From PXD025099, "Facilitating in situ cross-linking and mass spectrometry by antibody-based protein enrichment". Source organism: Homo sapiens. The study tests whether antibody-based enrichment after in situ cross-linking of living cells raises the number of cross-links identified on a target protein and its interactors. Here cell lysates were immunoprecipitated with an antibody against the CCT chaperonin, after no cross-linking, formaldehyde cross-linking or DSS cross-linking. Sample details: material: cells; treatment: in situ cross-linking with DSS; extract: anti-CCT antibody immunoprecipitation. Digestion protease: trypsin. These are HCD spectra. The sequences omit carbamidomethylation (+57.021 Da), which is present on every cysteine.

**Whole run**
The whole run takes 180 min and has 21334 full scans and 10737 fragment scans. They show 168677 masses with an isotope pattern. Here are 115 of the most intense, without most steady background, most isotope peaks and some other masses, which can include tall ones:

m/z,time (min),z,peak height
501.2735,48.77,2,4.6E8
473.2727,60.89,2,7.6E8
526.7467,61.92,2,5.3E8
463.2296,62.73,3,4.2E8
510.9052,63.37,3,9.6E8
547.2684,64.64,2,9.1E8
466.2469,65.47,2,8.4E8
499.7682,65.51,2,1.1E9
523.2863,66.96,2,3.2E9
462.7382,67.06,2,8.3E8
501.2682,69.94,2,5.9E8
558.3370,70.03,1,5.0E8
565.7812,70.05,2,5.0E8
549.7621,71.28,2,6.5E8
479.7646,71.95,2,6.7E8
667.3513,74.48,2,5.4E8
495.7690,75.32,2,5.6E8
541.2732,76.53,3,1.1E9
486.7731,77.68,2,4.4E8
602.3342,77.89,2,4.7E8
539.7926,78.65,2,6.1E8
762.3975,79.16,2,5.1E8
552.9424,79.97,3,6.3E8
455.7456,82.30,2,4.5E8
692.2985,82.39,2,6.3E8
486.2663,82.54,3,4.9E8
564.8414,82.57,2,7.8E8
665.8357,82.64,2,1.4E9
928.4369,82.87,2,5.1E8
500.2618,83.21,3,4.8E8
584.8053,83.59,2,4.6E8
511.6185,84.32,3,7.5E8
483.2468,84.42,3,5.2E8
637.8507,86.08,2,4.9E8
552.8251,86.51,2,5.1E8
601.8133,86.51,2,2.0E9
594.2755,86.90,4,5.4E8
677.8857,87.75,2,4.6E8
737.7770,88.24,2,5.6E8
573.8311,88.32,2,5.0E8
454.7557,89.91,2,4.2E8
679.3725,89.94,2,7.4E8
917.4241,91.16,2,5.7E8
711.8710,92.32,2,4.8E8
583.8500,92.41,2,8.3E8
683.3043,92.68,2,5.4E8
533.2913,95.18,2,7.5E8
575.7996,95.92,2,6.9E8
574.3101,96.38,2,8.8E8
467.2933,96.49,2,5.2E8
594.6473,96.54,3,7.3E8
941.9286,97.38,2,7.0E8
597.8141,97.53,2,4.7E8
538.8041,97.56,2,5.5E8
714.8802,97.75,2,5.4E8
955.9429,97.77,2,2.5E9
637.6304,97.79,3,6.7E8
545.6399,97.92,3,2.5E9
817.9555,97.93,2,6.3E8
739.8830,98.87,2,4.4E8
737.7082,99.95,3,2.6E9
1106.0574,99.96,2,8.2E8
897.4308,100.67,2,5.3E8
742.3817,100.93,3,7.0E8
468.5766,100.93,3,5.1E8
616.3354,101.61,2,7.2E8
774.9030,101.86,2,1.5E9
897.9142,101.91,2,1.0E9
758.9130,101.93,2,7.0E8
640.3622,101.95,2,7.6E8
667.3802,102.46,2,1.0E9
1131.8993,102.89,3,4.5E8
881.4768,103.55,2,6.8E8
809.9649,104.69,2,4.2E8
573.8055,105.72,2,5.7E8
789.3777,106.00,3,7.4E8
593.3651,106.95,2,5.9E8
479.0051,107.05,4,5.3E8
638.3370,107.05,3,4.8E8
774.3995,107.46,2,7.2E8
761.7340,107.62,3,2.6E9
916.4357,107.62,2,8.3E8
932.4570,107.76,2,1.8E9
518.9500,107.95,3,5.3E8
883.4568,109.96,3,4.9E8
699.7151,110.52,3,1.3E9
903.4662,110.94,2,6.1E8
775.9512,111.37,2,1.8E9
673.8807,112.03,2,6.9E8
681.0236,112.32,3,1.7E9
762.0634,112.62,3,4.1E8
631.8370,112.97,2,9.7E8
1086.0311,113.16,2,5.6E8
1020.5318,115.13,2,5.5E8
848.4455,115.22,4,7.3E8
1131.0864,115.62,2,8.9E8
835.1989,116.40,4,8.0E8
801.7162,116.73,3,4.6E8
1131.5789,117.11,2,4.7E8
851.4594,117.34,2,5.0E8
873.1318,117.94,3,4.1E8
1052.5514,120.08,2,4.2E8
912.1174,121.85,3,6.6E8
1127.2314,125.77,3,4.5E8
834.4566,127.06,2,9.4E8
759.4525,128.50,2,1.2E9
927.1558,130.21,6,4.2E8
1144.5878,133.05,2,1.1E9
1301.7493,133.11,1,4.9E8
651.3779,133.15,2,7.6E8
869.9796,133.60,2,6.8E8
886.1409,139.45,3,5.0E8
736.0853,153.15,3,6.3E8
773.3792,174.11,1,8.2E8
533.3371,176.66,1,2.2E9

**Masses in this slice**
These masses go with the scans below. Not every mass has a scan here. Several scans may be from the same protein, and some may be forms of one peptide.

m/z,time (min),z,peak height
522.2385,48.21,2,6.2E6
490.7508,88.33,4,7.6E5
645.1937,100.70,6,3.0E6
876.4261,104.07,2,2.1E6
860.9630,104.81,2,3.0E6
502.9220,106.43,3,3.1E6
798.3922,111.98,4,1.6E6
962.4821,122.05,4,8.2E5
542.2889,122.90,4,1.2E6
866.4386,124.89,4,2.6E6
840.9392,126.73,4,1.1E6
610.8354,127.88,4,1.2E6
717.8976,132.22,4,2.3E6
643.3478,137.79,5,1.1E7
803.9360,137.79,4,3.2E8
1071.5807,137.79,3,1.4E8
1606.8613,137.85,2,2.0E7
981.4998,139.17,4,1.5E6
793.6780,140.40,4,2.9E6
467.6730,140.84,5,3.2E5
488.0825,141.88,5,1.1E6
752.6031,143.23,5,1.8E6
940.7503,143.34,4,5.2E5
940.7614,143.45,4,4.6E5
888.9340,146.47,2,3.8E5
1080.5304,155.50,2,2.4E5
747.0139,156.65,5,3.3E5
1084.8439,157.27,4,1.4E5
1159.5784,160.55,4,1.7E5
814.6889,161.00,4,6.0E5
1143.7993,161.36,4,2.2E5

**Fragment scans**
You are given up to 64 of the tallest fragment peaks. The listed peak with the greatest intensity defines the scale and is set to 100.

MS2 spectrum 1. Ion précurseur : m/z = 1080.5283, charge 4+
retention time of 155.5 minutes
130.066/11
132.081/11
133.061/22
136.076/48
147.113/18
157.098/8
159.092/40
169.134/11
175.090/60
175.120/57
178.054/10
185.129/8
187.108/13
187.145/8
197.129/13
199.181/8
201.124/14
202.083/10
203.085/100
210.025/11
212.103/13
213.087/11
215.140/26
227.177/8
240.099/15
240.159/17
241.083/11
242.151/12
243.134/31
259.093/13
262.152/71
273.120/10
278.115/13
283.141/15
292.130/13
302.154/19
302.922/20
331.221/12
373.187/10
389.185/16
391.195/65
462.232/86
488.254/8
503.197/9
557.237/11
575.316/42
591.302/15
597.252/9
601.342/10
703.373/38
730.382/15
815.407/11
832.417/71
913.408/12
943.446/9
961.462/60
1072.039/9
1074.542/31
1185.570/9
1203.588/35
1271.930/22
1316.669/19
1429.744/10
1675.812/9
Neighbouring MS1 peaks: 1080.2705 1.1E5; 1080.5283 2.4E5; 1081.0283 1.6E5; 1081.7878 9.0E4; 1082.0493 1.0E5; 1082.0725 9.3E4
Peak identities: 136.076 Imm-Y, 175.090 a2, 175.120 y1, 185.129 internal LA, 187.108 internal VS, 187.145 internal TL-CO, 197.129 internal TL-H2O, 199.181 internal LL-CO, 202.083 internal SN, 203.085 b2, 215.140 internal TL, 227.177 internal LL, 241.083 internal EE-H2O, 242.151 internal QL, 243.134 internal LE, 259.093 internal EE, 262.152 y2, 273.120 internal SNA, 292.130 internal YQ, 302.154 b3, 373.187 y3-H2O, 389.185 b4, 391.195 y3, 462.232 y4, 488.254 internal LKDM, 557.237 b6-NH3, 575.316 y5, 703.373 y6, 815.407 b8, 832.417 y7, 913.408 b9-NH3, 943.446 y8-H2O, 961.462 y8, 1074.542 y9, 1185.570 y10-H2O, 1203.588 y10, 1316.669 y11, 1429.744 y12, 1675.812 y14
Proposed peptide: AMVSNAQLDNEKTNFMYQVDTLKDMLLELEEQLAESR isolated at M+2 (confidence 70%); or AMVSNAQLDNEKTN(+0.98)FMYQVDTLKDMLLELEEQLAESR isolated at M+1 (confidence 5%); or AMVSNAQLDN(+0.98)EKTNFMYQVDTLKDMLLELEEQLAESR isolated at M+1 (confidence 5%)
A deamidated peptide is hard to tell from a heavier isotope of the unmodified one.
From: Leucine-rich repeat flightless-interacting protein 1 (LRRFIP1, Q32MZ4)

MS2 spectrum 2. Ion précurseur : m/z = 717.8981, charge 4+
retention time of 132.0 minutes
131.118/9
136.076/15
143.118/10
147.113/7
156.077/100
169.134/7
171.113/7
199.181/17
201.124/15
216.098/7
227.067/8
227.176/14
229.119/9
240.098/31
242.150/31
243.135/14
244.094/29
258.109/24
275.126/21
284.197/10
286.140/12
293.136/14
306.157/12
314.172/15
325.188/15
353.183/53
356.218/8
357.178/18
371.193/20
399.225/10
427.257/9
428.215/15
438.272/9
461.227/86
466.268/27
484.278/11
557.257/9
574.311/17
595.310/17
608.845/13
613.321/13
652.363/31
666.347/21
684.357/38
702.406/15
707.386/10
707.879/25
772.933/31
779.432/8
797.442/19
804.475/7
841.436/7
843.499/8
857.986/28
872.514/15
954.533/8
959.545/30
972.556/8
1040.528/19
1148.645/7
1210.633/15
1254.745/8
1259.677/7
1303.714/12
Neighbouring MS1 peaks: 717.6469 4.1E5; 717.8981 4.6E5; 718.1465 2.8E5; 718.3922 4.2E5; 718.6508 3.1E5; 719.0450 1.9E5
Peak identities: 143.118 internal LG-CO, 156.077 y1, 171.113 internal LG, 199.181 internal LL-CO, 201.124 internal SI, 216.098 internal QS, 227.176 internal LL, 229.119 internal DL, 240.098 b2-H2O, 242.150 internal QL, 243.135 internal LE, 244.094 internal QD, 258.109 b2, 275.126 y2-H2O, 284.197 internal LGL, 286.140 internal DLG, 293.136 y2, 306.157 internal PAH, 314.172 internal LEA, 353.183 b3-H2O, 356.218 internal LLE, 357.178 internal LQD, 371.193 b3, 399.225 internal DLGL, 427.257 internal LLEA, 428.215 internal ALQD, 461.227 y4, 466.268 b4-H2O, 484.278 b4, 574.311 y5, 595.310 b5-H2O, 608.845 y12++, 613.321 b5, 652.363 y13++, 666.347 b6-H2O, 684.357 b6, 702.406 y6, 707.386 y14-H2O++, 707.879 y14-NH3++, 772.933 y15++, 779.432 b7-H2O, 797.442 b7, 857.986 y17++, 872.514 y8, 959.545 y9, 1040.528 b9, 1210.633 b11, 1303.714 y13
Proposed peptide: EQLLEALQDLGLLQSGSISGLKIPAHH isolated at M+1 (confidence 99%)
From: U8 snoRNA-decapping enzyme (NUDT16, Q96DE0)

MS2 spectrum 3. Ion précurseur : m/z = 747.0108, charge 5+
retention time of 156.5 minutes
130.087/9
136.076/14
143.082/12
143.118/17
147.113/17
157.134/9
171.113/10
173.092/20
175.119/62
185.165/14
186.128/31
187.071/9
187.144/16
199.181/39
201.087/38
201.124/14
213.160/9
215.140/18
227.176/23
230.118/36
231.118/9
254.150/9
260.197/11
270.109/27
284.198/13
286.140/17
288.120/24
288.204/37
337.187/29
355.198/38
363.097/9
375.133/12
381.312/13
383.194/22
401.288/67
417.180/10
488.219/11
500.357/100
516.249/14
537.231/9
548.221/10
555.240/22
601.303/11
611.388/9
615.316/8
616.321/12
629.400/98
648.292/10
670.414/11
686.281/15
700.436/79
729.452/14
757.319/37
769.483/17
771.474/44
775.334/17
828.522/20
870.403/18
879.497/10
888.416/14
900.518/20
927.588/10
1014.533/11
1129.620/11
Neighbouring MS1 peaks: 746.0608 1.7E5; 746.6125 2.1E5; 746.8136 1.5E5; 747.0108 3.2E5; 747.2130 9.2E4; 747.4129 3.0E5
Peak identities: 143.082 internal AA, 143.118 internal IG-CO, 171.113 internal IG, 173.092 internal AE-CO, 175.119 y1, 185.165 internal VL-CO, 187.071 b2, 187.144 internal TI-CO, 199.181 internal IL-CO, 201.087 internal AE, 201.124 internal LS, 213.160 internal VL, 215.140 internal TI, 227.176 internal IL, 270.109 b3-H2O, 284.198 internal ILG, 286.140 internal IGD, 288.120 b3, 288.204 y2, 375.133 internal GDMA, 383.194 b4-H2O, 401.288 y3, 417.180 internal IGDM, 500.357 y4, 555.240 b6-H2O, 611.388 y5-H2O, 629.400 y5, 686.281 b7-H2O, 700.436 y6, 757.319 b8-H2O, 771.474 y7, 775.334 b8, 870.403 b9-H2O, 888.416 b9, 900.518 y8, 1129.620 y11
Proposed peptide: EGTIGDMAILGITESFQVKRQVLLSAAEAAEVILR isolated at M+2 (confidence 40%); or EGTIGDMAILGITESFQVKRQ(+0.98)VLLSAAEAAEVILR isolated at M+1 (confidence 25%); or EGTIGDMAILGITESFQ(+0.98)VKRQVLLSAAEAAEVILR isolated at M+1 (confidence 25%)
A deamidated peptide is hard to tell from a heavier isotope of the unmodified one.
From: T-complex protein 1 subunit beta (CCT2, P78371)

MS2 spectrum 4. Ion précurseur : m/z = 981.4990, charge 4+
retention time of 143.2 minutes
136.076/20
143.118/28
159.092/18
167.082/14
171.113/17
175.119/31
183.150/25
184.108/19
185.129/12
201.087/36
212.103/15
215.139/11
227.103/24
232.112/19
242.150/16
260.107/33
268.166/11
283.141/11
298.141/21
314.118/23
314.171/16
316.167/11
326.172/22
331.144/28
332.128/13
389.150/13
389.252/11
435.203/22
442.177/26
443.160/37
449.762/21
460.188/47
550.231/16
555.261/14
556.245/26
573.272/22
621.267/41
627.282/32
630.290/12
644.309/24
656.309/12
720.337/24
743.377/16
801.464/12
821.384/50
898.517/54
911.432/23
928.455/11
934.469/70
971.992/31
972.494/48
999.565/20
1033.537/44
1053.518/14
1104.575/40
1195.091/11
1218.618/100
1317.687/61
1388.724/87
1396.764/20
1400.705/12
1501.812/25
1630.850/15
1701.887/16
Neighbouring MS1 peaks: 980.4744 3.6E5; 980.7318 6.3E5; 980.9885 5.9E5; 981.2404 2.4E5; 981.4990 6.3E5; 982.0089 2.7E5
Peak identities: 175.119 y1, 242.150 b2, 449.762 y8++, 801.464 y7, 898.517 y8, 999.565 y9, 1396.764 y13
Proposed peptide: QLVSCLESFVNQEDSASSNPFALPNSVTPPLPTFAR isolated at M+3 (confidence 50%)
From: GATOR2 complex protein WDR59 (WDR59, Q6PJI9), if the peptide is right

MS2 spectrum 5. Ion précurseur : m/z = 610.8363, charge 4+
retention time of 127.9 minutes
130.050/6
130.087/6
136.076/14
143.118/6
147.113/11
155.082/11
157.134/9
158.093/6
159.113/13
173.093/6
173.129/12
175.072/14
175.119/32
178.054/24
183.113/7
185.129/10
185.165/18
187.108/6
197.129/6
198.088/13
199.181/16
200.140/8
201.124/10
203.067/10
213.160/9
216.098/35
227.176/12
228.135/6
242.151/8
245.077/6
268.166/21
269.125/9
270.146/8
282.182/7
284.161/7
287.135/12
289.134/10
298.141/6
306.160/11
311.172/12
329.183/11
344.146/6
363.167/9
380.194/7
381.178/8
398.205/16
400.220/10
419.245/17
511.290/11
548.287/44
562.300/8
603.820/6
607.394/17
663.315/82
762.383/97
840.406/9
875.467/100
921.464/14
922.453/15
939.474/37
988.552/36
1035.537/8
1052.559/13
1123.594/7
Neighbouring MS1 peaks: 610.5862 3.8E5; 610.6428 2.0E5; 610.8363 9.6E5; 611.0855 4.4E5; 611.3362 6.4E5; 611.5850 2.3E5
Peak identities: 155.082 internal AT-H2O, 157.134 internal IA-CO, 158.093 y1-NH3, 173.093 internal AT, 173.129 internal TV-CO, 175.119 y1, 183.113 internal TV-H2O, 185.129 internal IA, 185.165 internal VI-CO, 198.088 internal TN-H2O, 199.181 internal LL-CO, 200.140 internal NI-CO, 201.124 internal TV, 213.160 internal VI, 216.098 internal TN, 227.176 internal LL, 228.135 internal NI, 242.151 b2, 245.077 internal DE, 269.125 internal ATN-H2O, 287.135 internal ATN, 289.134 y2-NH3, 306.160 y2, 311.172 internal TNI-H2O, 329.183 internal TNI, 344.146 internal VDE, 400.220 internal IATN, 419.245 y3, 548.287 y4, 562.300 b10++, 603.820 b11-H2O++, 663.315 y5, 762.383 y6, 840.406 b7, 875.467 y7, 921.464 b8-H2O, 922.453 b8-NH3, 939.474 b8, 988.552 y8, 1035.537 b9-NH3, 1052.559 b9, 1123.594 b10
Proposed peptide: QLLHSCTVIATNILLVDEIMR isolated at M+1 (confidence 98%)
From: T-complex protein 1 subunit zeta (CCT6A, P40227) (or a close relative)

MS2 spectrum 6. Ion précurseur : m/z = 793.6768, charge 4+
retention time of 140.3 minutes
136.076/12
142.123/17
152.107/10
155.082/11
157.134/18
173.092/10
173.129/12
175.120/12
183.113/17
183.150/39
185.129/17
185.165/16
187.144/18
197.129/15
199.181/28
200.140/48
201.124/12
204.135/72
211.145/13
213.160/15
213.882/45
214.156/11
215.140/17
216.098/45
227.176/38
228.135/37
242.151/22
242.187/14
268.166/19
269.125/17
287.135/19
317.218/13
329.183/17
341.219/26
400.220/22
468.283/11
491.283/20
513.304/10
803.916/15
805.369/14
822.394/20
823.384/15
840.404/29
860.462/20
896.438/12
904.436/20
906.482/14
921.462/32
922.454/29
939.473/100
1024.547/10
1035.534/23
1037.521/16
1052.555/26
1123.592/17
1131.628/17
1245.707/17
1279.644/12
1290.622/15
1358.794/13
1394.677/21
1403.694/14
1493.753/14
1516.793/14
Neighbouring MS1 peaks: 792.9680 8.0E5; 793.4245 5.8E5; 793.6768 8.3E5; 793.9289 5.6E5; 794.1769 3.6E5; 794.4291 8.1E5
Peak identities: 155.082 internal AT-H2O, 157.134 internal IA-CO, 173.092 internal AT, 173.129 internal TV-CO, 183.113 internal TV-H2O, 185.129 internal IA, 185.165 internal VI-CO, 199.181 internal LL-CO, 200.140 internal NI-CO, 201.124 internal TV, 204.135 y2, 213.160 internal VI, 214.156 a2, 216.098 internal TN, 227.176 internal LL, 228.135 internal NI, 242.151 b2, 242.187 internal LK, 269.125 internal ATN-H2O, 287.135 internal ATN, 317.218 y3, 329.183 internal TNI, 341.219 internal NIL, 400.220 internal IATN, 491.283 y5, 803.916 y15++, 822.394 b7-H2O, 823.384 b7-NH3, 840.404 b7, 860.462 y16++, 906.482 y9, 921.462 b8-H2O, 922.454 b8-NH3, 939.473 b8, 1024.547 y19++, 1035.534 b9-NH3, 1037.521 y10, 1052.555 b9, 1123.592 b10, 1279.644 y12, 1394.677 y13, 1493.753 y14
Proposed peptide: QLLHSCTVIATNILLVDEIMRAGMSSLKG isolated at M+1 (confidence 99%)
From: T-complex protein 1 subunit zeta (CCT6A, P40227)

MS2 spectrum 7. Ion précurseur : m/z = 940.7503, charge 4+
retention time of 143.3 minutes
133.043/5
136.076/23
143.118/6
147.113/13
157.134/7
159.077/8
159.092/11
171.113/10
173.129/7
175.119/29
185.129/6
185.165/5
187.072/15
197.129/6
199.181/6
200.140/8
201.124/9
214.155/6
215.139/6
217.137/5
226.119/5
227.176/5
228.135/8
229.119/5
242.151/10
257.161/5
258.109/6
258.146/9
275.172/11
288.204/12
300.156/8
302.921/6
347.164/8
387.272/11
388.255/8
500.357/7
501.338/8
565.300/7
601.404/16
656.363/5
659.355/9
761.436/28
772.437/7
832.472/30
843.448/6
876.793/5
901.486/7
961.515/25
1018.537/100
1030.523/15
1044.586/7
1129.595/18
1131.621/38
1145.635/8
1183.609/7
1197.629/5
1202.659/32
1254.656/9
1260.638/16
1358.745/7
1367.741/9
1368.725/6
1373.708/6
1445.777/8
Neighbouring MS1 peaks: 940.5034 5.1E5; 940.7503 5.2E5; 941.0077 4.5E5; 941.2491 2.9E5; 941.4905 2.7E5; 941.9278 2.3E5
Peak identities: 133.043 Imm-C(cam), 143.118 a2, 157.134 internal AL-CO, 159.077 internal GE-CO, 171.113 b2, 175.119 y1, 185.129 internal AL, 187.072 internal GE, 197.129 internal TI-H2O, 199.181 internal LI-CO, 201.124 internal EV-CO, 215.139 internal TI, 227.176 internal LI, 228.135 internal GVA, 229.119 internal EV, 242.151 internal ALG, 258.109 internal GEA, 258.146 b3, 288.204 y2, 300.156 internal IGE, 387.272 y3, 500.357 y4, 565.300 b10++, 601.404 y5, 659.355 b6, 761.436 y6, 772.437 b7, 832.472 y7, 901.486 b8, 961.515 y8, 1018.537 y9, 1030.523 b9, 1129.595 b10, 1131.621 y10, 1202.659 y11, 1260.638 b11, 1358.745 y13, 1373.708 b12, 1445.777 y14
Proposed peptide: LGSCKLIEEVMIGEDKLIHFSGVALGEACTIVLR isolated at M+2 (confidence 99%)
From: T-complex protein 1 subunit beta (CCT2, P78371)

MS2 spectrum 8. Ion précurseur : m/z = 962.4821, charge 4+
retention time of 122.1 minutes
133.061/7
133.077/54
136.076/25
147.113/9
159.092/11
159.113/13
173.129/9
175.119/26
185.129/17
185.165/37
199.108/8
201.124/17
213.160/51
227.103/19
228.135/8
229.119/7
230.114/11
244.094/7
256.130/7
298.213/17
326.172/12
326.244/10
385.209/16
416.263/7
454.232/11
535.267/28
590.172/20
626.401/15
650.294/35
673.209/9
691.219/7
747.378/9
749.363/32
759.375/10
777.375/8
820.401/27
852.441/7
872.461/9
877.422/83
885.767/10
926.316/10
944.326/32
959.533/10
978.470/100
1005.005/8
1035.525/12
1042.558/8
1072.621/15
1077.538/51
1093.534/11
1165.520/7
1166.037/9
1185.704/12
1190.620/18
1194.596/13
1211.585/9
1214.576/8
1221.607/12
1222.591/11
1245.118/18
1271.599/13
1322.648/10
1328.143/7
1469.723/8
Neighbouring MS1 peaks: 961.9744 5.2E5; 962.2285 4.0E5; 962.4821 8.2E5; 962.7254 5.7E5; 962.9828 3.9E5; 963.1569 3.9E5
Peak identities: 136.076 Imm-Y, 159.092 Imm-W, 173.129 internal LS-CO, 175.119 y1, 185.165 a2, 201.124 internal LS, 213.160 b2, 228.135 internal NL, 230.114 internal TGA, 244.094 internal NE, 326.244 b3, 535.267 y4, 650.294 y5, 749.363 y6, 820.401 y7, 877.422 y8, 885.767 b22+++, 959.533 b9, 978.470 y9, 1072.621 b10, 1077.538 y10, 1185.704 b11, 1190.620 y11, 1211.585 y31+++, 1214.576 b20++, 1271.599 b21++, 1328.143 b22++
Proposed peptide: IVIPAHQAEILSCDWCKYNENLLVTGAVDCSLR isolated at M+2 (confidence 99%)
From: Peroxisomal targeting signal 2 receptor (PEX7, O00628)

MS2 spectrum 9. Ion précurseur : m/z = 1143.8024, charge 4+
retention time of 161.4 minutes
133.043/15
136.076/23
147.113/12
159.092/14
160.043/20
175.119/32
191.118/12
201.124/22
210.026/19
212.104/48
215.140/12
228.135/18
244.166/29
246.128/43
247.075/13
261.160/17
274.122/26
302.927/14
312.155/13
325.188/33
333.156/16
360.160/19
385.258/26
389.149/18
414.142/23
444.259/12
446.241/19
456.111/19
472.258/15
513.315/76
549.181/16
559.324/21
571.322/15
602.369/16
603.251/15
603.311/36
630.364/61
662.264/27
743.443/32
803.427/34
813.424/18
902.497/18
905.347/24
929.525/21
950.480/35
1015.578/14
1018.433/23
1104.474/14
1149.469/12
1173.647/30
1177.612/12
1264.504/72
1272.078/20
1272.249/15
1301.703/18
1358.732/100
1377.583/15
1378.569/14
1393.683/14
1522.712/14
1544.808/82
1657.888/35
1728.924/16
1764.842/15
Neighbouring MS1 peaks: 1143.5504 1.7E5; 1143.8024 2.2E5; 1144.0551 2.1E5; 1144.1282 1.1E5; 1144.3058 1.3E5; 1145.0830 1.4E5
Peak identities: 133.043 a1, 175.119 y1, 246.128 a2, 274.122 b2, 325.188 internal PNI, 333.156 internal FAN, 360.160 internal LMD, 385.258 y3, 389.149 b3, 446.241 internal LFAN, 472.258 internal PNIF, 513.315 y4, 549.181 b4, 571.322 internal PNIFV, 662.264 b5, 813.424 y7, 905.347 b7, 950.480 y8, 1018.433 b8, 1149.469 b9, 1177.612 y10, 1264.504 b10, 1377.583 b11, 1393.683 y12, 1522.712 y13, 1764.842 y15
Proposed peptide: CLDCINELMDILFANPNIFVGENILEESENLHNADQPLR isolated at M+2 (confidence 70%); or CLDCINELMDILFANPN(+0.98)IFVGENILEESENLHNADQPLR isolated at M+1 (confidence 5%); or CLDCINELMDILFAN(+0.98)PNIFVGENILEESENLHNADQPLR isolated at M+1 (confidence 5%); or CLDCINELMDILFANPNIFVGEN(+0.98)ILEESENLHNADQPLR isolated at M+1 (confidence 5%)
A deamidated peptide is hard to tell from a heavier isotope of the unmodified one.
From: Eukaryotic translation initiation factor 3 subunit C-like protein (EIF3CL, B5ME19) (or a close relative)

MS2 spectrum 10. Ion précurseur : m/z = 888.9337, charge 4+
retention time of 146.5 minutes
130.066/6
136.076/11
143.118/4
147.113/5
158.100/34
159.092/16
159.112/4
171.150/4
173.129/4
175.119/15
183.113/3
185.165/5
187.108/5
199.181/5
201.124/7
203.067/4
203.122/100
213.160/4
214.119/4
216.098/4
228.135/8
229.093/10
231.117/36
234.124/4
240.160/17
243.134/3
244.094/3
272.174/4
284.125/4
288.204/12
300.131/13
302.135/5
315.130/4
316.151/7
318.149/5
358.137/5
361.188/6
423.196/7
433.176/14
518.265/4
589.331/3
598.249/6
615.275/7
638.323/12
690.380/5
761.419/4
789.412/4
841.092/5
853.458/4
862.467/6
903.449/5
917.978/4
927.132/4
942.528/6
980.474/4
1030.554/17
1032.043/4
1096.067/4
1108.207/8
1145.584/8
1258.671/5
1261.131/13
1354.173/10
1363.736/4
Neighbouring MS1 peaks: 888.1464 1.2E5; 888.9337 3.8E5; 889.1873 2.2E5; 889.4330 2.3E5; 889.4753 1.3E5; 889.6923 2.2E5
Peak identities: 136.076 Imm-Y, 159.092 Imm-W, 159.112 internal VS-CO, 175.119 y1, 187.108 internal VS, 203.067 internal SD, 203.122 a2, 216.098 internal NE-CO, 228.135 internal IN, 229.093 internal NN, 231.117 b2, 243.134 internal LE, 244.094 internal NE, 284.125 internal VSD-H2O, 300.131 internal NNA, 302.135 internal VSD, 316.151 internal SDI, 318.149 b3, 433.176 b4, 789.412 y12++, 841.092 y20+++, 853.458 y13++, 917.978 y14++, 1096.067 y17++, 1261.131 y20++, 1354.173 y21++
Proposed peptide: MVSDINNAWGCLEQVEKGYEEWLLNEIRR isolated at M+1 (confidence 80%); or MVSDIN(+0.98)NAWGCLEQVEKGYEEWLLNEIRR (confidence 5%)
A deamidated peptide is hard to tell from a heavier isotope of the unmodified one.
From: Alpha-actinin-1 (ACTN1, P12814)

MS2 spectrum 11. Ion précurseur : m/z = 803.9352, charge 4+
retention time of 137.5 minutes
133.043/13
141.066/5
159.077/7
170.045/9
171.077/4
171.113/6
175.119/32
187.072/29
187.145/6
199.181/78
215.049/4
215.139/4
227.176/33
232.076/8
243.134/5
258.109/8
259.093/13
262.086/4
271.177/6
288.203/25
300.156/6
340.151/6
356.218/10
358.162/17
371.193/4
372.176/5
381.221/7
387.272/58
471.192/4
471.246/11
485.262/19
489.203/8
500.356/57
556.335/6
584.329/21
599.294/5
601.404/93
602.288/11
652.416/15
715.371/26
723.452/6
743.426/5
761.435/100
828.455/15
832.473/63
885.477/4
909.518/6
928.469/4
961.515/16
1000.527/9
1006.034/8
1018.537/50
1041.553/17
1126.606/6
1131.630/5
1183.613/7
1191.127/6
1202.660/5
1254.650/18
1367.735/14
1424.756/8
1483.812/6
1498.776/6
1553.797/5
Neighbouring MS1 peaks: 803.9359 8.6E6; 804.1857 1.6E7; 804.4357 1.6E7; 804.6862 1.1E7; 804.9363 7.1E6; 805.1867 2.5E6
Peak identities: 133.043 Imm-C(cam), 159.077 internal GE-CO, 171.113 internal IG, 175.119 y1, 187.072 internal GE, 187.145 internal TI-CO, 199.181 a2, 215.139 internal TI, 227.176 b2, 232.076 internal AC, 243.134 internal IE, 258.109 internal GEA, 259.093 internal EE, 262.086 internal CT, 271.177 y2-NH3, 288.203 y2, 300.156 internal IGE, 340.151 internal EEV-H2O, 356.218 b3, 358.162 internal EEV, 371.193 internal ALGE, 372.176 internal IEE, 381.221 y6++, 387.272 y3, 471.246 internal IEEV, 485.262 b4, 489.203 internal EEVM, 500.356 y4, 556.335 a5, 584.329 b5, 601.404 y5, 715.371 b6, 743.426 y6-H2O, 761.435 y6, 828.455 b7, 832.473 y7, 885.477 b8, 961.515 y8, 1000.527 y9-H2O, 1006.034 b18++, 1018.537 y9, 1041.553 b19++, 1126.606 b21++, 1131.630 y10, 1191.127 b22++, 1202.660 y11, 1483.812 b13
Proposed peptide: LIEEVMIGEDKLIHFSGVALGEACTIVLR (confidence 99%)
From: T-complex protein 1 subunit beta (CCT2, P78371)

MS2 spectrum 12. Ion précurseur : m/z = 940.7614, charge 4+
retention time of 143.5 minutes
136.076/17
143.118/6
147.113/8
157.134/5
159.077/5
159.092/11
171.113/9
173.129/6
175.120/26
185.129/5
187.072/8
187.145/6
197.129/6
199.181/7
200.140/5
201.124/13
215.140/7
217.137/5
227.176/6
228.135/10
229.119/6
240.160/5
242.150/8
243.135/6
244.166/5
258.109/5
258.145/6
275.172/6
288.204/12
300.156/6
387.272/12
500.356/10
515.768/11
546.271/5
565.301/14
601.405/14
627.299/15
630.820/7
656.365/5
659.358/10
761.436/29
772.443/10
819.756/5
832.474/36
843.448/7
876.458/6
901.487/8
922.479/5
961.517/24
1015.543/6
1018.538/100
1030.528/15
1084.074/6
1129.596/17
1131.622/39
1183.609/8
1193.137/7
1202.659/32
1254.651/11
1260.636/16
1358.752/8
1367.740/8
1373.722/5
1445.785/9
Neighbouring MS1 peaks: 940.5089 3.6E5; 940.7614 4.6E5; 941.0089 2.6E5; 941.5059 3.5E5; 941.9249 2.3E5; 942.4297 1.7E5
Peak identities: 143.118 a2, 157.134 internal AL-CO, 159.077 internal GE-CO, 171.113 b2, 175.120 y1, 185.129 internal AL, 187.072 internal GE, 187.145 internal TI-CO, 197.129 internal TI-H2O, 199.181 internal LI-CO, 201.124 internal EV-CO, 215.140 internal TI, 227.176 internal LI, 228.135 internal GVA, 229.119 internal EV, 242.150 internal ALG, 243.135 internal IE, 258.109 internal GEA, 258.145 b3, 288.204 y2, 300.156 internal IGE, 387.272 y3, 500.356 y4, 515.768 b9++, 546.271 b5, 565.301 b10++, 601.405 y5, 630.820 b11++, 659.358 b6, 761.436 y6, 772.443 b7, 819.756 b22+++, 832.474 y7, 876.458 b24+++, 901.487 b8, 961.517 y8, 1018.538 y9, 1030.528 b9, 1129.596 b10, 1131.622 y10, 1193.137 y22++, 1202.659 y11, 1260.636 b11, 1358.752 y13, 1373.722 b12, 1445.785 y14
Proposed peptide: LGSCKLIEEVMIGEDKLIHFSGVALGEACTIVLR isolated at M+2 (confidence 90%)
From: T-complex protein 1 subunit beta (CCT2, P78371)

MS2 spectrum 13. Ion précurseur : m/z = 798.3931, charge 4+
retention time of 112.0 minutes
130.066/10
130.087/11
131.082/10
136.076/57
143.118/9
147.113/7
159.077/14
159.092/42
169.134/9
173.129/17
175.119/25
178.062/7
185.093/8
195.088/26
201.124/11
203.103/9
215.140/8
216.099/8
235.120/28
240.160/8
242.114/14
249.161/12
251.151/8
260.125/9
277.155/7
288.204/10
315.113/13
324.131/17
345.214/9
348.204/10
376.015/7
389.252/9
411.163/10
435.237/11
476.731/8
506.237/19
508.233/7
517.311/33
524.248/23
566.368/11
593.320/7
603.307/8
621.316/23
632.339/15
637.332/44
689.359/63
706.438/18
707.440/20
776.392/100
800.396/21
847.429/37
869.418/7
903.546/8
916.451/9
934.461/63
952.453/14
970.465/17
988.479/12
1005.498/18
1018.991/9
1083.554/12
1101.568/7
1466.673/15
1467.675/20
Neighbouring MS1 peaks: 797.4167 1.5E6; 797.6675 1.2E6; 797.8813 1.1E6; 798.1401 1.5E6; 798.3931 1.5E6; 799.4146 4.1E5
Peak identities: 131.082 internal AS-CO, 136.076 Imm-Y, 159.077 internal AS, 159.092 Imm-W, 173.129 internal SI-CO, 175.119 y1, 185.093 internal SP, 195.088 b2, 201.124 internal SI, 215.140 internal TI, 216.099 internal ASG, 235.120 internal PH, 249.161 internal IY-CO, 251.151 internal HI, 277.155 internal IY, 288.204 y2, 315.113 internal PGC, 324.131 b3, 348.204 internal PHI, 389.252 y3, 411.163 b4, 435.237 internal SPHI, 506.237 b5-H2O, 508.233 internal WSPH, 517.311 y4, 524.248 b5, 632.339 y5, 637.332 b6, 689.359 y6, 776.392 y7, 800.396 b7, 847.429 y8, 869.418 b8-H2O, 916.451 y9-H2O, 934.461 y9, 970.465 b9-H2O, 988.479 b9, 1005.498 y10, 1083.554 b10-H2O, 1101.568 b10, 1466.673 y14, 1467.675 y14 isotope
Proposed peptide: GHESIIYSTIWSPHIPGCFASASGDQTLR isolated at M+3 (confidence 99%)
From: Peroxisomal targeting signal 2 receptor (PEX7, O00628)

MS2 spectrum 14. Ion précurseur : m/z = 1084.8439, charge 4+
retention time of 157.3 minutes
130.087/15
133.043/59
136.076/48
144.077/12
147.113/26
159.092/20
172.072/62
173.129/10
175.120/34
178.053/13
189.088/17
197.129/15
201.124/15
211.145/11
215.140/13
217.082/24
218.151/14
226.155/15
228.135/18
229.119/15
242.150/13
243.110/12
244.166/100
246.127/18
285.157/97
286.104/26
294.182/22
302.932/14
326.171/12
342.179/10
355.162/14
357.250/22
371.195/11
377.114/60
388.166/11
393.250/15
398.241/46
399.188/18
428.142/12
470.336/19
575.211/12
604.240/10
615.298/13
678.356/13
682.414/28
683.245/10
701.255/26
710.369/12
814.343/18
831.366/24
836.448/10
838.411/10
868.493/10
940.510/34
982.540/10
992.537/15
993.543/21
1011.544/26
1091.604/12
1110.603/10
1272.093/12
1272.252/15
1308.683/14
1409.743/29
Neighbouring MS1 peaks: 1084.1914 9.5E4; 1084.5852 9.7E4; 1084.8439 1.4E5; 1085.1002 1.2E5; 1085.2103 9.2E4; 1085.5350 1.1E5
Peak identities: 130.087 y1-NH3, 133.043 Imm-C(cam), 147.113 y1, 159.092 Imm-W, 189.088 a2, 217.082 b2, 226.155 y2-H2O, 244.166 y2, 285.157 internal NIG, 326.171 internal PDL, 342.179 internal LNN, 357.250 y3, 371.195 internal ELQ, 377.114 b3, 388.166 internal CLN, 470.336 y4, 604.240 b5, 682.414 y6, 701.255 b6-NH3, 814.343 b7-NH3, 831.366 b7, 868.493 y7, 982.540 y8, 1110.603 y9, 1409.743 y12
Proposed peptide: SECLNNIGDSSPLIRATVGILITTIASKGELQNWPDLLPK isolated at M+2 (confidence 90%)
From: Transportin-1 (TNPO1, Q92973)

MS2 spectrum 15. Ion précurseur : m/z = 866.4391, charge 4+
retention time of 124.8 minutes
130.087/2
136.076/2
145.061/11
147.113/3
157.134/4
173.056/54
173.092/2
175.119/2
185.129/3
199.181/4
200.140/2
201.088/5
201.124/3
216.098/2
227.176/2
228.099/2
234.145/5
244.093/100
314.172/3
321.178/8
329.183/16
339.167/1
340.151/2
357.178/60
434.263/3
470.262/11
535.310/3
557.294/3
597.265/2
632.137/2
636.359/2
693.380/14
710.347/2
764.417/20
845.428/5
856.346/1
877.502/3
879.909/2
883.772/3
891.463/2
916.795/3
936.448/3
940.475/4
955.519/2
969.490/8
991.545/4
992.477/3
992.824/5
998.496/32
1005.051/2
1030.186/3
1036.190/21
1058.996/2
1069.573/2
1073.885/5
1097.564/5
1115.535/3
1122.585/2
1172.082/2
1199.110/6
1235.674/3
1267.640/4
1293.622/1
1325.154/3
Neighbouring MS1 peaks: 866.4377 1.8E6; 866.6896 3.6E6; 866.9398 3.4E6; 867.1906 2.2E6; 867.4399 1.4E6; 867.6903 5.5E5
Peak identities: 130.087 y1-NH3, 145.061 a1, 147.113 y1, 157.134 internal AL-CO, 173.056 b1, 185.129 internal AL, 199.181 internal LL-CO, 201.124 internal LS, 216.098 a2, 227.176 internal LL, 234.145 y2, 244.093 b2, 321.178 y3, 329.183 a3, 339.167 b3-H2O, 357.178 b3, 434.263 y4, 470.262 b4, 535.310 y5, 557.294 b5, 636.359 y6, 693.380 y7, 764.417 y8, 845.428 y23+++, 877.502 y9, 883.772 y24+++, 891.463 y16++, 916.795 y25+++, 940.475 y26+++, 955.519 y17++, 969.490 y27+++, 991.545 y10, 998.496 y28+++, 1005.051 y18++, 1036.190 y29+++, 1069.573 y19++, 1073.885 y30+++, 1097.564 y31+++, 1122.585 y11, 1199.110 y22++, 1235.674 y12, 1267.640 y23++, 1293.622 b23++, 1325.154 y24++
Proposed peptide: (+43.01)-EALLSSAVDHGSDEVKFRQDLMNIAGTTLSSK (confidence 90%)
From: T-complex protein 1 subunit beta (CCT2, P78371)

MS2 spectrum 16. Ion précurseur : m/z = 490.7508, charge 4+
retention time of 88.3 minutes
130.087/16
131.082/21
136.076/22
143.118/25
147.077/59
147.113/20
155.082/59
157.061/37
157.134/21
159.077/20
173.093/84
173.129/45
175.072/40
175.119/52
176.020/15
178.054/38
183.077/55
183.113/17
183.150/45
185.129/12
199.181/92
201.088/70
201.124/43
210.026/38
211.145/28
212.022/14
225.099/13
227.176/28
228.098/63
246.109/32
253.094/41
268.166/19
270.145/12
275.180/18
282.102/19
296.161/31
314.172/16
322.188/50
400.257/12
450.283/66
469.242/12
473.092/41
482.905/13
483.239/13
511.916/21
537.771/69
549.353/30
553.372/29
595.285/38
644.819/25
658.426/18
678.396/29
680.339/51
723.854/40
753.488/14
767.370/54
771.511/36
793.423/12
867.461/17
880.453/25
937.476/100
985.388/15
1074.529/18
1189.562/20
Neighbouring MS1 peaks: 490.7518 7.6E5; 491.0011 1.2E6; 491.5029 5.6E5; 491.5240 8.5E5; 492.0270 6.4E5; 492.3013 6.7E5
Peak identities: 131.082 internal SA-CO, 147.077 internal SS-CO, 157.061 internal SS-H2O, 157.134 internal AL-CO, 159.077 internal SA, 173.093 a2, 173.129 internal LS-CO, 175.072 internal SS, 175.119 y1, 183.077 b2-H2O, 183.113 internal LS-H2O, 185.129 internal AL, 199.181 internal LL-CO, 201.088 b2, 201.124 internal LS, 225.099 internal DH-CO, 227.176 internal LL, 228.098 internal SSA-H2O, 246.109 internal SSA, 253.094 internal DH, 275.180 y4++, 296.161 b3-H2O, 314.172 b3, 322.188 y2, 450.283 y3, 469.242 y8++, 482.905 y13+++, 483.239 y13+++ isotope, 511.916 y14+++, 537.771 y9++, 549.353 y4, 595.285 y10++, 644.819 y11++, 678.396 y5, 680.339 y12++, 723.854 y13++, 767.370 y14++, 793.423 y6, 880.453 y7, 937.476 y8, 1074.529 y9, 1189.562 y10
Proposed peptide: EALLSSAVDHGSDEVKFR (confidence 99%)
From: T-complex protein 1 subunit beta (CCT2, P78371)

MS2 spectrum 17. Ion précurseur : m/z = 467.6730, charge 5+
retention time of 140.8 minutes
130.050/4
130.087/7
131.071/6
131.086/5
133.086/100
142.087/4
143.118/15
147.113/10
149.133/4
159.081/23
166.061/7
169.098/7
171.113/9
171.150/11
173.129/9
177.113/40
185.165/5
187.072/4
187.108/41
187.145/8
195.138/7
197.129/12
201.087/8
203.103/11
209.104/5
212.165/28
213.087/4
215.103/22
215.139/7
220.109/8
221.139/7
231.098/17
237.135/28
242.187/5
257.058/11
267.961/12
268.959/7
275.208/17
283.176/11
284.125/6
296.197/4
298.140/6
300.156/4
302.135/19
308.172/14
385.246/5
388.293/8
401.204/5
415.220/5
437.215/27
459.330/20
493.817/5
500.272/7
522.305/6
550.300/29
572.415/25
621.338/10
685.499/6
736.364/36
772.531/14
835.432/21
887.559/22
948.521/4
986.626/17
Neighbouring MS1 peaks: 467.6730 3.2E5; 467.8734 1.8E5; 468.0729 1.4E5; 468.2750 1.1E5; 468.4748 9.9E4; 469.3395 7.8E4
Peak identities: 130.087 y1-NH3, 147.113 y1, 237.135 b2, 275.208 y2, 284.125 internal TEA-H2O, 300.156 internal LAD, 302.135 internal TEA, 308.172 b3, 385.246 internal SILA, 388.293 y3, 401.204 internal TEAV, 415.220 internal LTEA, 437.215 b4, 459.330 y4, 493.817 y9++, 522.305 a5, 550.300 b5, 572.415 y5, 621.338 b6, 685.499 y6, 736.364 b7, 772.531 y7, 835.432 b8, 887.559 y8, 948.521 b9, 986.626 y9
Proposed peptide: VHAELADVLTEAVVDSILAIKK (confidence 99%)
From: T-complex protein 1 subunit zeta (CCT6A, P40227)

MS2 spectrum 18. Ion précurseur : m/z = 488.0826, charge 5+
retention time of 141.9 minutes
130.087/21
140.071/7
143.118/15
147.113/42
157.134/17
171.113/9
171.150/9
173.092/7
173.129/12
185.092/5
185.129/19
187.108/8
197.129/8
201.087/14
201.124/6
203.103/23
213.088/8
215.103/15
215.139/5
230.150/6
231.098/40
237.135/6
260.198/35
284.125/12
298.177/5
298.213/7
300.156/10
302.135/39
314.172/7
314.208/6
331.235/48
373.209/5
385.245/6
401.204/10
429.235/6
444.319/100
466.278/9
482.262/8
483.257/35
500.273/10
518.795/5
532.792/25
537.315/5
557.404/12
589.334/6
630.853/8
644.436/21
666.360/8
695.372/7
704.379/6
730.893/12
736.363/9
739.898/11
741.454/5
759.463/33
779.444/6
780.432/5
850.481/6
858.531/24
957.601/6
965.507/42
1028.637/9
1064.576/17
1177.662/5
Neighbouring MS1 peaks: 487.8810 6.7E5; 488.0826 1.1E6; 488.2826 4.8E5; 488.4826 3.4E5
Peak identities: 130.087 y1-NH3, 143.118 internal AV-CO, 147.113 y1, 157.134 internal LA-CO, 171.113 internal AV, 173.092 internal AE-CO, 173.129 internal SI-CO, 185.129 internal LA, 187.108 internal DV-CO, 197.129 internal LT-H2O, 201.087 internal AE, 201.124 internal SI, 203.103 internal TE-CO, 213.088 internal TE-H2O, 215.103 internal DV, 215.139 internal LT, 230.150 b2, 231.098 internal TE, 237.135 internal VH, 260.198 y2, 284.125 internal TEA-H2O, 298.213 internal ILA, 300.156 internal LAD, 302.135 internal TEA, 314.172 internal AEL, 314.208 y3-NH3, 331.235 y3, 385.245 internal SILA, 401.204 internal TEAV, 429.235 internal DVLT, 444.319 y4, 466.278 b4, 483.257 b9++, 532.792 b10++, 537.315 b5, 557.404 y5, 589.334 b11++, 630.853 b12-H2O++, 644.436 y6, 666.360 b6, 695.372 b13-H2O++, 704.379 b13++, 730.893 b14-H2O++, 739.898 b14++, 741.454 y7-H2O, 759.463 y7, 779.444 b7, 780.432 b15-H2O++, 850.481 b8, 858.531 y8, 957.601 y9, 965.507 b9, 1028.637 y10, 1064.576 b10, 1177.662 b11
Proposed peptide: TKVHAELADVLTEAVVDSILAIK isolated at M+1 (confidence 99%)
From: T-complex protein 1 subunit zeta (CCT6A, P40227)

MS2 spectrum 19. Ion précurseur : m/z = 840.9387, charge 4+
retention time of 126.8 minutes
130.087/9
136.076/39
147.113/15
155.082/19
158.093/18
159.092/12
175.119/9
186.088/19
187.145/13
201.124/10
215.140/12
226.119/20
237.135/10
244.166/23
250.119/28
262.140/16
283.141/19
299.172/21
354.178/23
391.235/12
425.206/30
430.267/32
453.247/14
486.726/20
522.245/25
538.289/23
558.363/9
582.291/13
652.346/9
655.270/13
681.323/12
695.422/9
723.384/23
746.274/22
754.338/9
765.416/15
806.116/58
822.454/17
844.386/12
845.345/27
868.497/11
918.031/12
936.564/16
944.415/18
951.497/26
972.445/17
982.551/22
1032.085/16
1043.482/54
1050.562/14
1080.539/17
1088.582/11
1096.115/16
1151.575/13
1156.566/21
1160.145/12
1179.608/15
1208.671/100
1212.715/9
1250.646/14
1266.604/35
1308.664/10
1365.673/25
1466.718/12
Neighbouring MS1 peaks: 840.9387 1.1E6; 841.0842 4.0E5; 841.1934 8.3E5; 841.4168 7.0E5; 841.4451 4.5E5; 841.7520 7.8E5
Peak identities: 158.093 a2, 175.119 y1, 186.088 b2, 226.119 internal PGA, 283.141 internal PGAG, 299.172 b3, 746.274 b7, 806.116 y24+++, 845.345 b8, 868.497 y16++, 918.031 y17++, 944.415 b9, 982.551 y18++, 1032.085 y19++, 1096.115 y21++, 1160.145 y23++, 1208.671 y24++
Proposed peptide: NAIDDGCVVPGAGAVEVAMAEALIKHKPSVKGR isolated at M+1 (confidence 90%)
From: T-complex protein 1 subunit zeta (CCT6A, P40227)

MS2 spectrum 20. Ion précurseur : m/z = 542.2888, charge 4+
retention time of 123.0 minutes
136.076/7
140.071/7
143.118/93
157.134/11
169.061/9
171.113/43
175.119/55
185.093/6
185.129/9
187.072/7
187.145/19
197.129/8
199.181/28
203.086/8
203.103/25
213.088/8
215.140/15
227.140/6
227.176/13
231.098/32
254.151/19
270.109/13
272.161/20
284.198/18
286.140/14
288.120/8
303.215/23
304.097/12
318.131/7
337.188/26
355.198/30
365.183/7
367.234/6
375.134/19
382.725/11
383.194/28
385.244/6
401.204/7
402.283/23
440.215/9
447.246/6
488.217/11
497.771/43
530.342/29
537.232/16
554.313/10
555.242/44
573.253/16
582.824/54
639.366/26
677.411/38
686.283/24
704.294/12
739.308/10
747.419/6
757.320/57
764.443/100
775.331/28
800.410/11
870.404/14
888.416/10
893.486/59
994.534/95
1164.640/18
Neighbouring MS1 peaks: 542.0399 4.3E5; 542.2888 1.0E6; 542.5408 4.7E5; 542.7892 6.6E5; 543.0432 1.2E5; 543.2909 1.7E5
Peak identities: 143.118 internal IG-CO, 157.134 internal AI-CO, 169.061 b2-H2O, 171.113 internal IG, 175.119 y1, 185.129 internal AI, 187.072 b2, 187.145 internal TI-CO, 197.129 internal TI-H2O, 199.181 internal IL-CO, 203.086 internal MA, 203.103 internal TE-CO, 213.088 internal TE-H2O, 215.140 internal TI, 227.176 internal IL, 231.098 internal TE, 254.151 internal GTI-H2O, 270.109 b3-H2O, 272.161 internal GTI, 284.198 internal ILG, 286.140 internal IGD, 288.120 b3, 303.215 y2, 304.097 internal GDM, 318.131 internal TES, 375.134 internal GDMA, 382.725 y6++, 383.194 b4-H2O, 385.244 internal LGIT, 401.204 b4, 402.283 y3, 440.215 b5-H2O, 447.246 y7++, 497.771 y8++, 530.342 y4, 554.313 y9++, 555.242 b6-H2O, 573.253 b6, 582.824 y10++, 639.366 y11++, 677.411 y5, 686.283 b7-H2O, 704.294 b7, 747.419 y6-NH3, 757.320 b8-H2O, 764.443 y6, 775.331 b8, 870.404 b9-H2O, 888.416 b9, 893.486 y7, 994.534 y8, 1164.640 y10
Proposed peptide: EGTIGDMAILGITESFQVKR isolated at M+1 (confidence 99%)
From: T-complex protein 1 subunit beta (CCT2, P78371)

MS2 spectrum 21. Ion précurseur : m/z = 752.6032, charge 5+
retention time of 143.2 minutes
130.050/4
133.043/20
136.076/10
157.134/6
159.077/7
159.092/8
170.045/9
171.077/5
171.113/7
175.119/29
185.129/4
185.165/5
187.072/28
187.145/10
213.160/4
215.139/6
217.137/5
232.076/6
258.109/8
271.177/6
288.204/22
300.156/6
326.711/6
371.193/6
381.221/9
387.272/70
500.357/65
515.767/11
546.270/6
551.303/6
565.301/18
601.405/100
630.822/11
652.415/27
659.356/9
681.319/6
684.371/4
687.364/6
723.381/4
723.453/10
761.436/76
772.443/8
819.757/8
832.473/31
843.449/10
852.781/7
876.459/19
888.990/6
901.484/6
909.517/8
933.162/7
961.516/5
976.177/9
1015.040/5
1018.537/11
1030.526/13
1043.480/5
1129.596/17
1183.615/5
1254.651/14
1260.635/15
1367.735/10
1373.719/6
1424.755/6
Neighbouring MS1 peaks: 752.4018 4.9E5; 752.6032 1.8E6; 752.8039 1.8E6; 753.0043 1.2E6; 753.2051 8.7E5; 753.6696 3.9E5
Peak identities: 133.043 Imm-C(cam), 157.134 internal AL-CO, 159.077 internal GE-CO, 171.113 b2, 175.119 y1, 185.129 internal AL, 185.165 internal IV-CO, 187.072 internal GE, 187.145 internal TI-CO, 213.160 internal IV, 215.139 internal TI, 232.076 internal AC, 258.109 internal GEA, 271.177 y2-NH3, 288.204 y2, 300.156 internal IGE, 371.193 internal ALGE, 381.221 y6++, 387.272 y3, 500.357 y4, 515.767 b9++, 546.270 b5, 565.301 b10++, 601.405 y5, 630.822 b11++, 659.356 b6, 687.364 b12++, 761.436 y6, 772.443 b7, 819.757 b22+++, 832.473 y7, 852.781 b23+++, 876.459 b24+++, 901.484 b8, 933.162 b26+++, 961.516 y8, 976.177 b27+++, 1015.040 b18++, 1018.537 y9, 1030.526 b9, 1129.596 b10, 1260.635 b11, 1373.719 b12
Proposed peptide: LGSCKLIEEVMIGEDKLIHFSGVALGEACTIVLR isolated at M+1 (confidence 99%)
From: T-complex protein 1 subunit beta (CCT2, P78371)

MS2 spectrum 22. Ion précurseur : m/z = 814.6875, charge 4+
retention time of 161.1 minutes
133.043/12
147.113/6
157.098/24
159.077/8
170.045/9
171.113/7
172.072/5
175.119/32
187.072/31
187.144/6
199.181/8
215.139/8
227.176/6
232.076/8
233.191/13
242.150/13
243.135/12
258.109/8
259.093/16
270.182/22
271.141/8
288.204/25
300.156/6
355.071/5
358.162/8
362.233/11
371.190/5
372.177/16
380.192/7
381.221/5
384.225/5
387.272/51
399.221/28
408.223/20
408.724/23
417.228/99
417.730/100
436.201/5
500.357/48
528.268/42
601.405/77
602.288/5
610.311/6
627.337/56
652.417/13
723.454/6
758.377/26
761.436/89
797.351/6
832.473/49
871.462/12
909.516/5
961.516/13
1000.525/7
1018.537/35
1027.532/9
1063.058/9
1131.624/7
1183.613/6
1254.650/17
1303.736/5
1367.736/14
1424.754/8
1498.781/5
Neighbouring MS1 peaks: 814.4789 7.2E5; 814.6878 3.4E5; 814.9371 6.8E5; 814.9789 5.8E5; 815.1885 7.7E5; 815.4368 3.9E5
Relative to scan 11, the neutral mass is about 43.01 Da heavier. Recurring here: scan 11's y4, y5, y6, y6++, y7, y8, y9 and y10. Shifted by that mass: that scan's b2 to 270.182, b3 to 399.221, b4 to 528.268, b5 to 627.337, b6 to 758.377.
Peak identities: 133.043 Imm-C(cam), 157.098 b1, 159.077 internal GE-CO, 171.113 internal IG, 175.119 y1, 187.072 internal GE, 187.144 internal TI-CO, 199.181 internal LI-CO, 215.139 internal TI, 227.176 internal LI, 232.076 internal AC, 242.150 internal ALG, 243.135 internal IE, 258.109 internal GEA, 259.093 internal EE, 270.182 b2, 288.204 y2, 300.156 internal IGE, 358.162 internal EEV, 371.190 internal ALGE, 372.177 internal IEE, 381.221 y6++, 387.272 y3, 399.221 b3, 408.223 y7-NH3++, 500.357 y4, 528.268 b4, 601.405 y5, 627.337 b5, 758.377 b6, 761.436 y6, 832.473 y7, 871.462 b7, 961.516 y8, 1000.525 y9-H2O, 1018.537 y9, 1027.532 b18++, 1063.058 b19++, 1131.624 y10
Proposed peptide: (+43.01)-LIEEVMIGEDKLIHFSGVALGEACTIVLR (confidence 90%)
From: T-complex protein 1 subunit beta (CCT2, P78371)

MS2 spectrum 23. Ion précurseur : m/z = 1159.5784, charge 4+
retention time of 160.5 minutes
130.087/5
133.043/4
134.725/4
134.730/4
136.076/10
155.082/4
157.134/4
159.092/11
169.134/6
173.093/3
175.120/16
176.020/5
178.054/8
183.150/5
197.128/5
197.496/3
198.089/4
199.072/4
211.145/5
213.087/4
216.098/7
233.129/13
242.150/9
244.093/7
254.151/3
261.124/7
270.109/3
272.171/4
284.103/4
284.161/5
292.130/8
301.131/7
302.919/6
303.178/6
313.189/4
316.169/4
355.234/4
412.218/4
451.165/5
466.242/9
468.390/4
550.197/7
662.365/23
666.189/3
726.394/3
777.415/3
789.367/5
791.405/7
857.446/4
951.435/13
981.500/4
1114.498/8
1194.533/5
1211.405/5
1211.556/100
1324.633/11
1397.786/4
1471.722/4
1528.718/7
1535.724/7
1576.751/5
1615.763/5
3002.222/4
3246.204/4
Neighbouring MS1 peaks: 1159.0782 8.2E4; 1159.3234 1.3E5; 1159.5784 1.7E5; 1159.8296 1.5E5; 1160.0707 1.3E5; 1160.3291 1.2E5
Peak identities: 133.043 Imm-C(cam), 136.076 Imm-Y, 155.082 internal AT-H2O, 159.092 Imm-W, 169.134 internal PV-CO, 173.093 internal AT, 175.120 y1, 183.150 internal PL-CO, 197.128 internal PV, 198.089 internal QS-H2O, 211.145 internal PL, 216.098 internal QS, 233.129 internal PY-CO, 242.150 internal LQ, 261.124 internal PY, 284.103 b2-NH3, 292.130 internal YQ, 301.131 b2, 303.178 y2, 313.189 internal ALQ, 466.242 y3, 550.197 internal PYCE, 662.365 y5, 791.405 y6, 951.435 y7, 1114.498 y8, 1194.533 y9-NH3, 1211.556 y9, 1324.633 y10, 1471.722 y11, 1528.718 y12, 1535.724 b12, 1615.763 y13
Proposed peptide: WNMLKDEDKDLFPLLECLSSVATALQSGFLPYCEPVYQR isolated at M+2 (confidence 90%)
From: Transportin-1 (TNPO1, Q92973)

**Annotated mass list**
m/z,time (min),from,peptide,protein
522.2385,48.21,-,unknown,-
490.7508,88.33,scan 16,EALLSSAVDHGSDEVKFR,CCT2
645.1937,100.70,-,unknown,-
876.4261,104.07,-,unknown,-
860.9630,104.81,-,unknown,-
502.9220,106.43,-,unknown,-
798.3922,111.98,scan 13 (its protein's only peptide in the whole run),GHESIIYSTIWSPHIPGCFASASGDQTLR isolated at M+3,PEX7 (rests on one peptide)
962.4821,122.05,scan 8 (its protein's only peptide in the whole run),IVIPAHQAEILSCDWCKYNENLLVTGAVDCSLR isolated at M+2,PEX7 (rests on one peptide)
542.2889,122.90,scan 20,EGTIGDMAILGITESFQVKR isolated at M+1,CCT2
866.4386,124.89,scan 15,(+43.01)-EALLSSAVDHGSDEVKFRQDLMNIAGTTLSSK,CCT2
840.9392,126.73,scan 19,NAIDDGCVVPGAGAVEVAMAEALIKHKPSVKGR isolated at M+1,CCT6A
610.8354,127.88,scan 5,QLLHSCTVIATNILLVDEIMR isolated at M+1,CCT6A (or a close relative)
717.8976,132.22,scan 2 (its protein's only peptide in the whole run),EQLLEALQDLGLLQSGSISGLKIPAHH isolated at M+1,NUDT16 (rests on one peptide)
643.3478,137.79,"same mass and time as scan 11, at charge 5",LIEEVMIGEDKLIHFSGVALGEACTIVLR,CCT2
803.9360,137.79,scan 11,LIEEVMIGEDKLIHFSGVALGEACTIVLR,CCT2
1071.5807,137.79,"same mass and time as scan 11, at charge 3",LIEEVMIGEDKLIHFSGVALGEACTIVLR,CCT2
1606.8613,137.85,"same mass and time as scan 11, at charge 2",LIEEVMIGEDKLIHFSGVALGEACTIVLR,CCT2
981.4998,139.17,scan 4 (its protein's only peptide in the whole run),QLVSCLESFVNQEDSASSNPFALPNSVTPPLPTFAR isolated at M+3 (only a guess),"WDR59, if the peptide is right (rests on one peptide)"
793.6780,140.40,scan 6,QLLHSCTVIATNILLVDEIMRAGMSSLKG isolated at M+1,CCT6A
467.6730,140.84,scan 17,VHAELADVLTEAVVDSILAIKK,CCT6A
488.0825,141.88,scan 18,TKVHAELADVLTEAVVDSILAIK isolated at M+1,CCT6A
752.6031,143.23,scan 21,LGSCKLIEEVMIGEDKLIHFSGVALGEACTIVLR isolated at M+1,CCT2
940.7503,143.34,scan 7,LGSCKLIEEVMIGEDKLIHFSGVALGEACTIVLR isolated at M+2,CCT2
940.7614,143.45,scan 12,LGSCKLIEEVMIGEDKLIHFSGVALGEACTIVLR isolated at M+2,CCT2
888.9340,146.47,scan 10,MVSDINNAWGCLEQVEKGYEEWLLNEIRR isolated at M+1 (uncertain),ACTN1
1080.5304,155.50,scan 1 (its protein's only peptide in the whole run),AMVSNAQLDNEKTNFMYQVDTLKDMLLELEEQLAESR isolated at M+2 (uncertain),LRRFIP1 (rests on one peptide)
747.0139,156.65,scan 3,EGTIGDMAILGITESFQVKRQVLLSAAEAAEVILR isolated at M+2 (uncertain),CCT2
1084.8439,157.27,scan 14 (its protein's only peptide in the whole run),SECLNNIGDSSPLIRATVGILITTIASKGELQNWPDLLPK isolated at M+2,TNPO1 (rests on one peptide)
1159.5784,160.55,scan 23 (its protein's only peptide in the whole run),WNMLKDEDKDLFPLLECLSSVATALQSGFLPYCEPVYQR isolated at M+2,TNPO1 (rests on one peptide)
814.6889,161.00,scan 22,(+43.01)-LIEEVMIGEDKLIHFSGVALGEACTIVLR,CCT2
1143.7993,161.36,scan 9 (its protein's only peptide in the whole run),CLDCINELMDILFANPNIFVGENILEESENLHNADQPLR isolated at M+2 (uncertain),EIF3CL (or a close relative) (rests on one peptide)

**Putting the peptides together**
- Scans 3, 7, 11, 12, 15, 16, 20, 21 and 22: 6 peptides of T-complex protein 1 subunit beta (CCT2, P78371). These scans cover residues 139-170, 343-376 and 482-516 of its 535 residues.
- Scans 5, 6, 17, 18 and 19: 5 peptides of T-complex protein 1 subunit zeta (CCT6A, P40227). These scans cover residues 158-181, 400-432 and 503-531 of its 531 residues. 1 of the peptides could also come from a close relative.
- Scans 8 and 13: 2 peptides of Peroxisomal targeting signal 2 receptor (PEX7, O00628). These scans cover residues 153-181 and 192-224 of its 323 residues.
- Scans 14 and 23: 2 peptides of Transportin-1 (TNPO1, Q92973). These scans cover residues 101-140 and 581-619 of its 898 residues.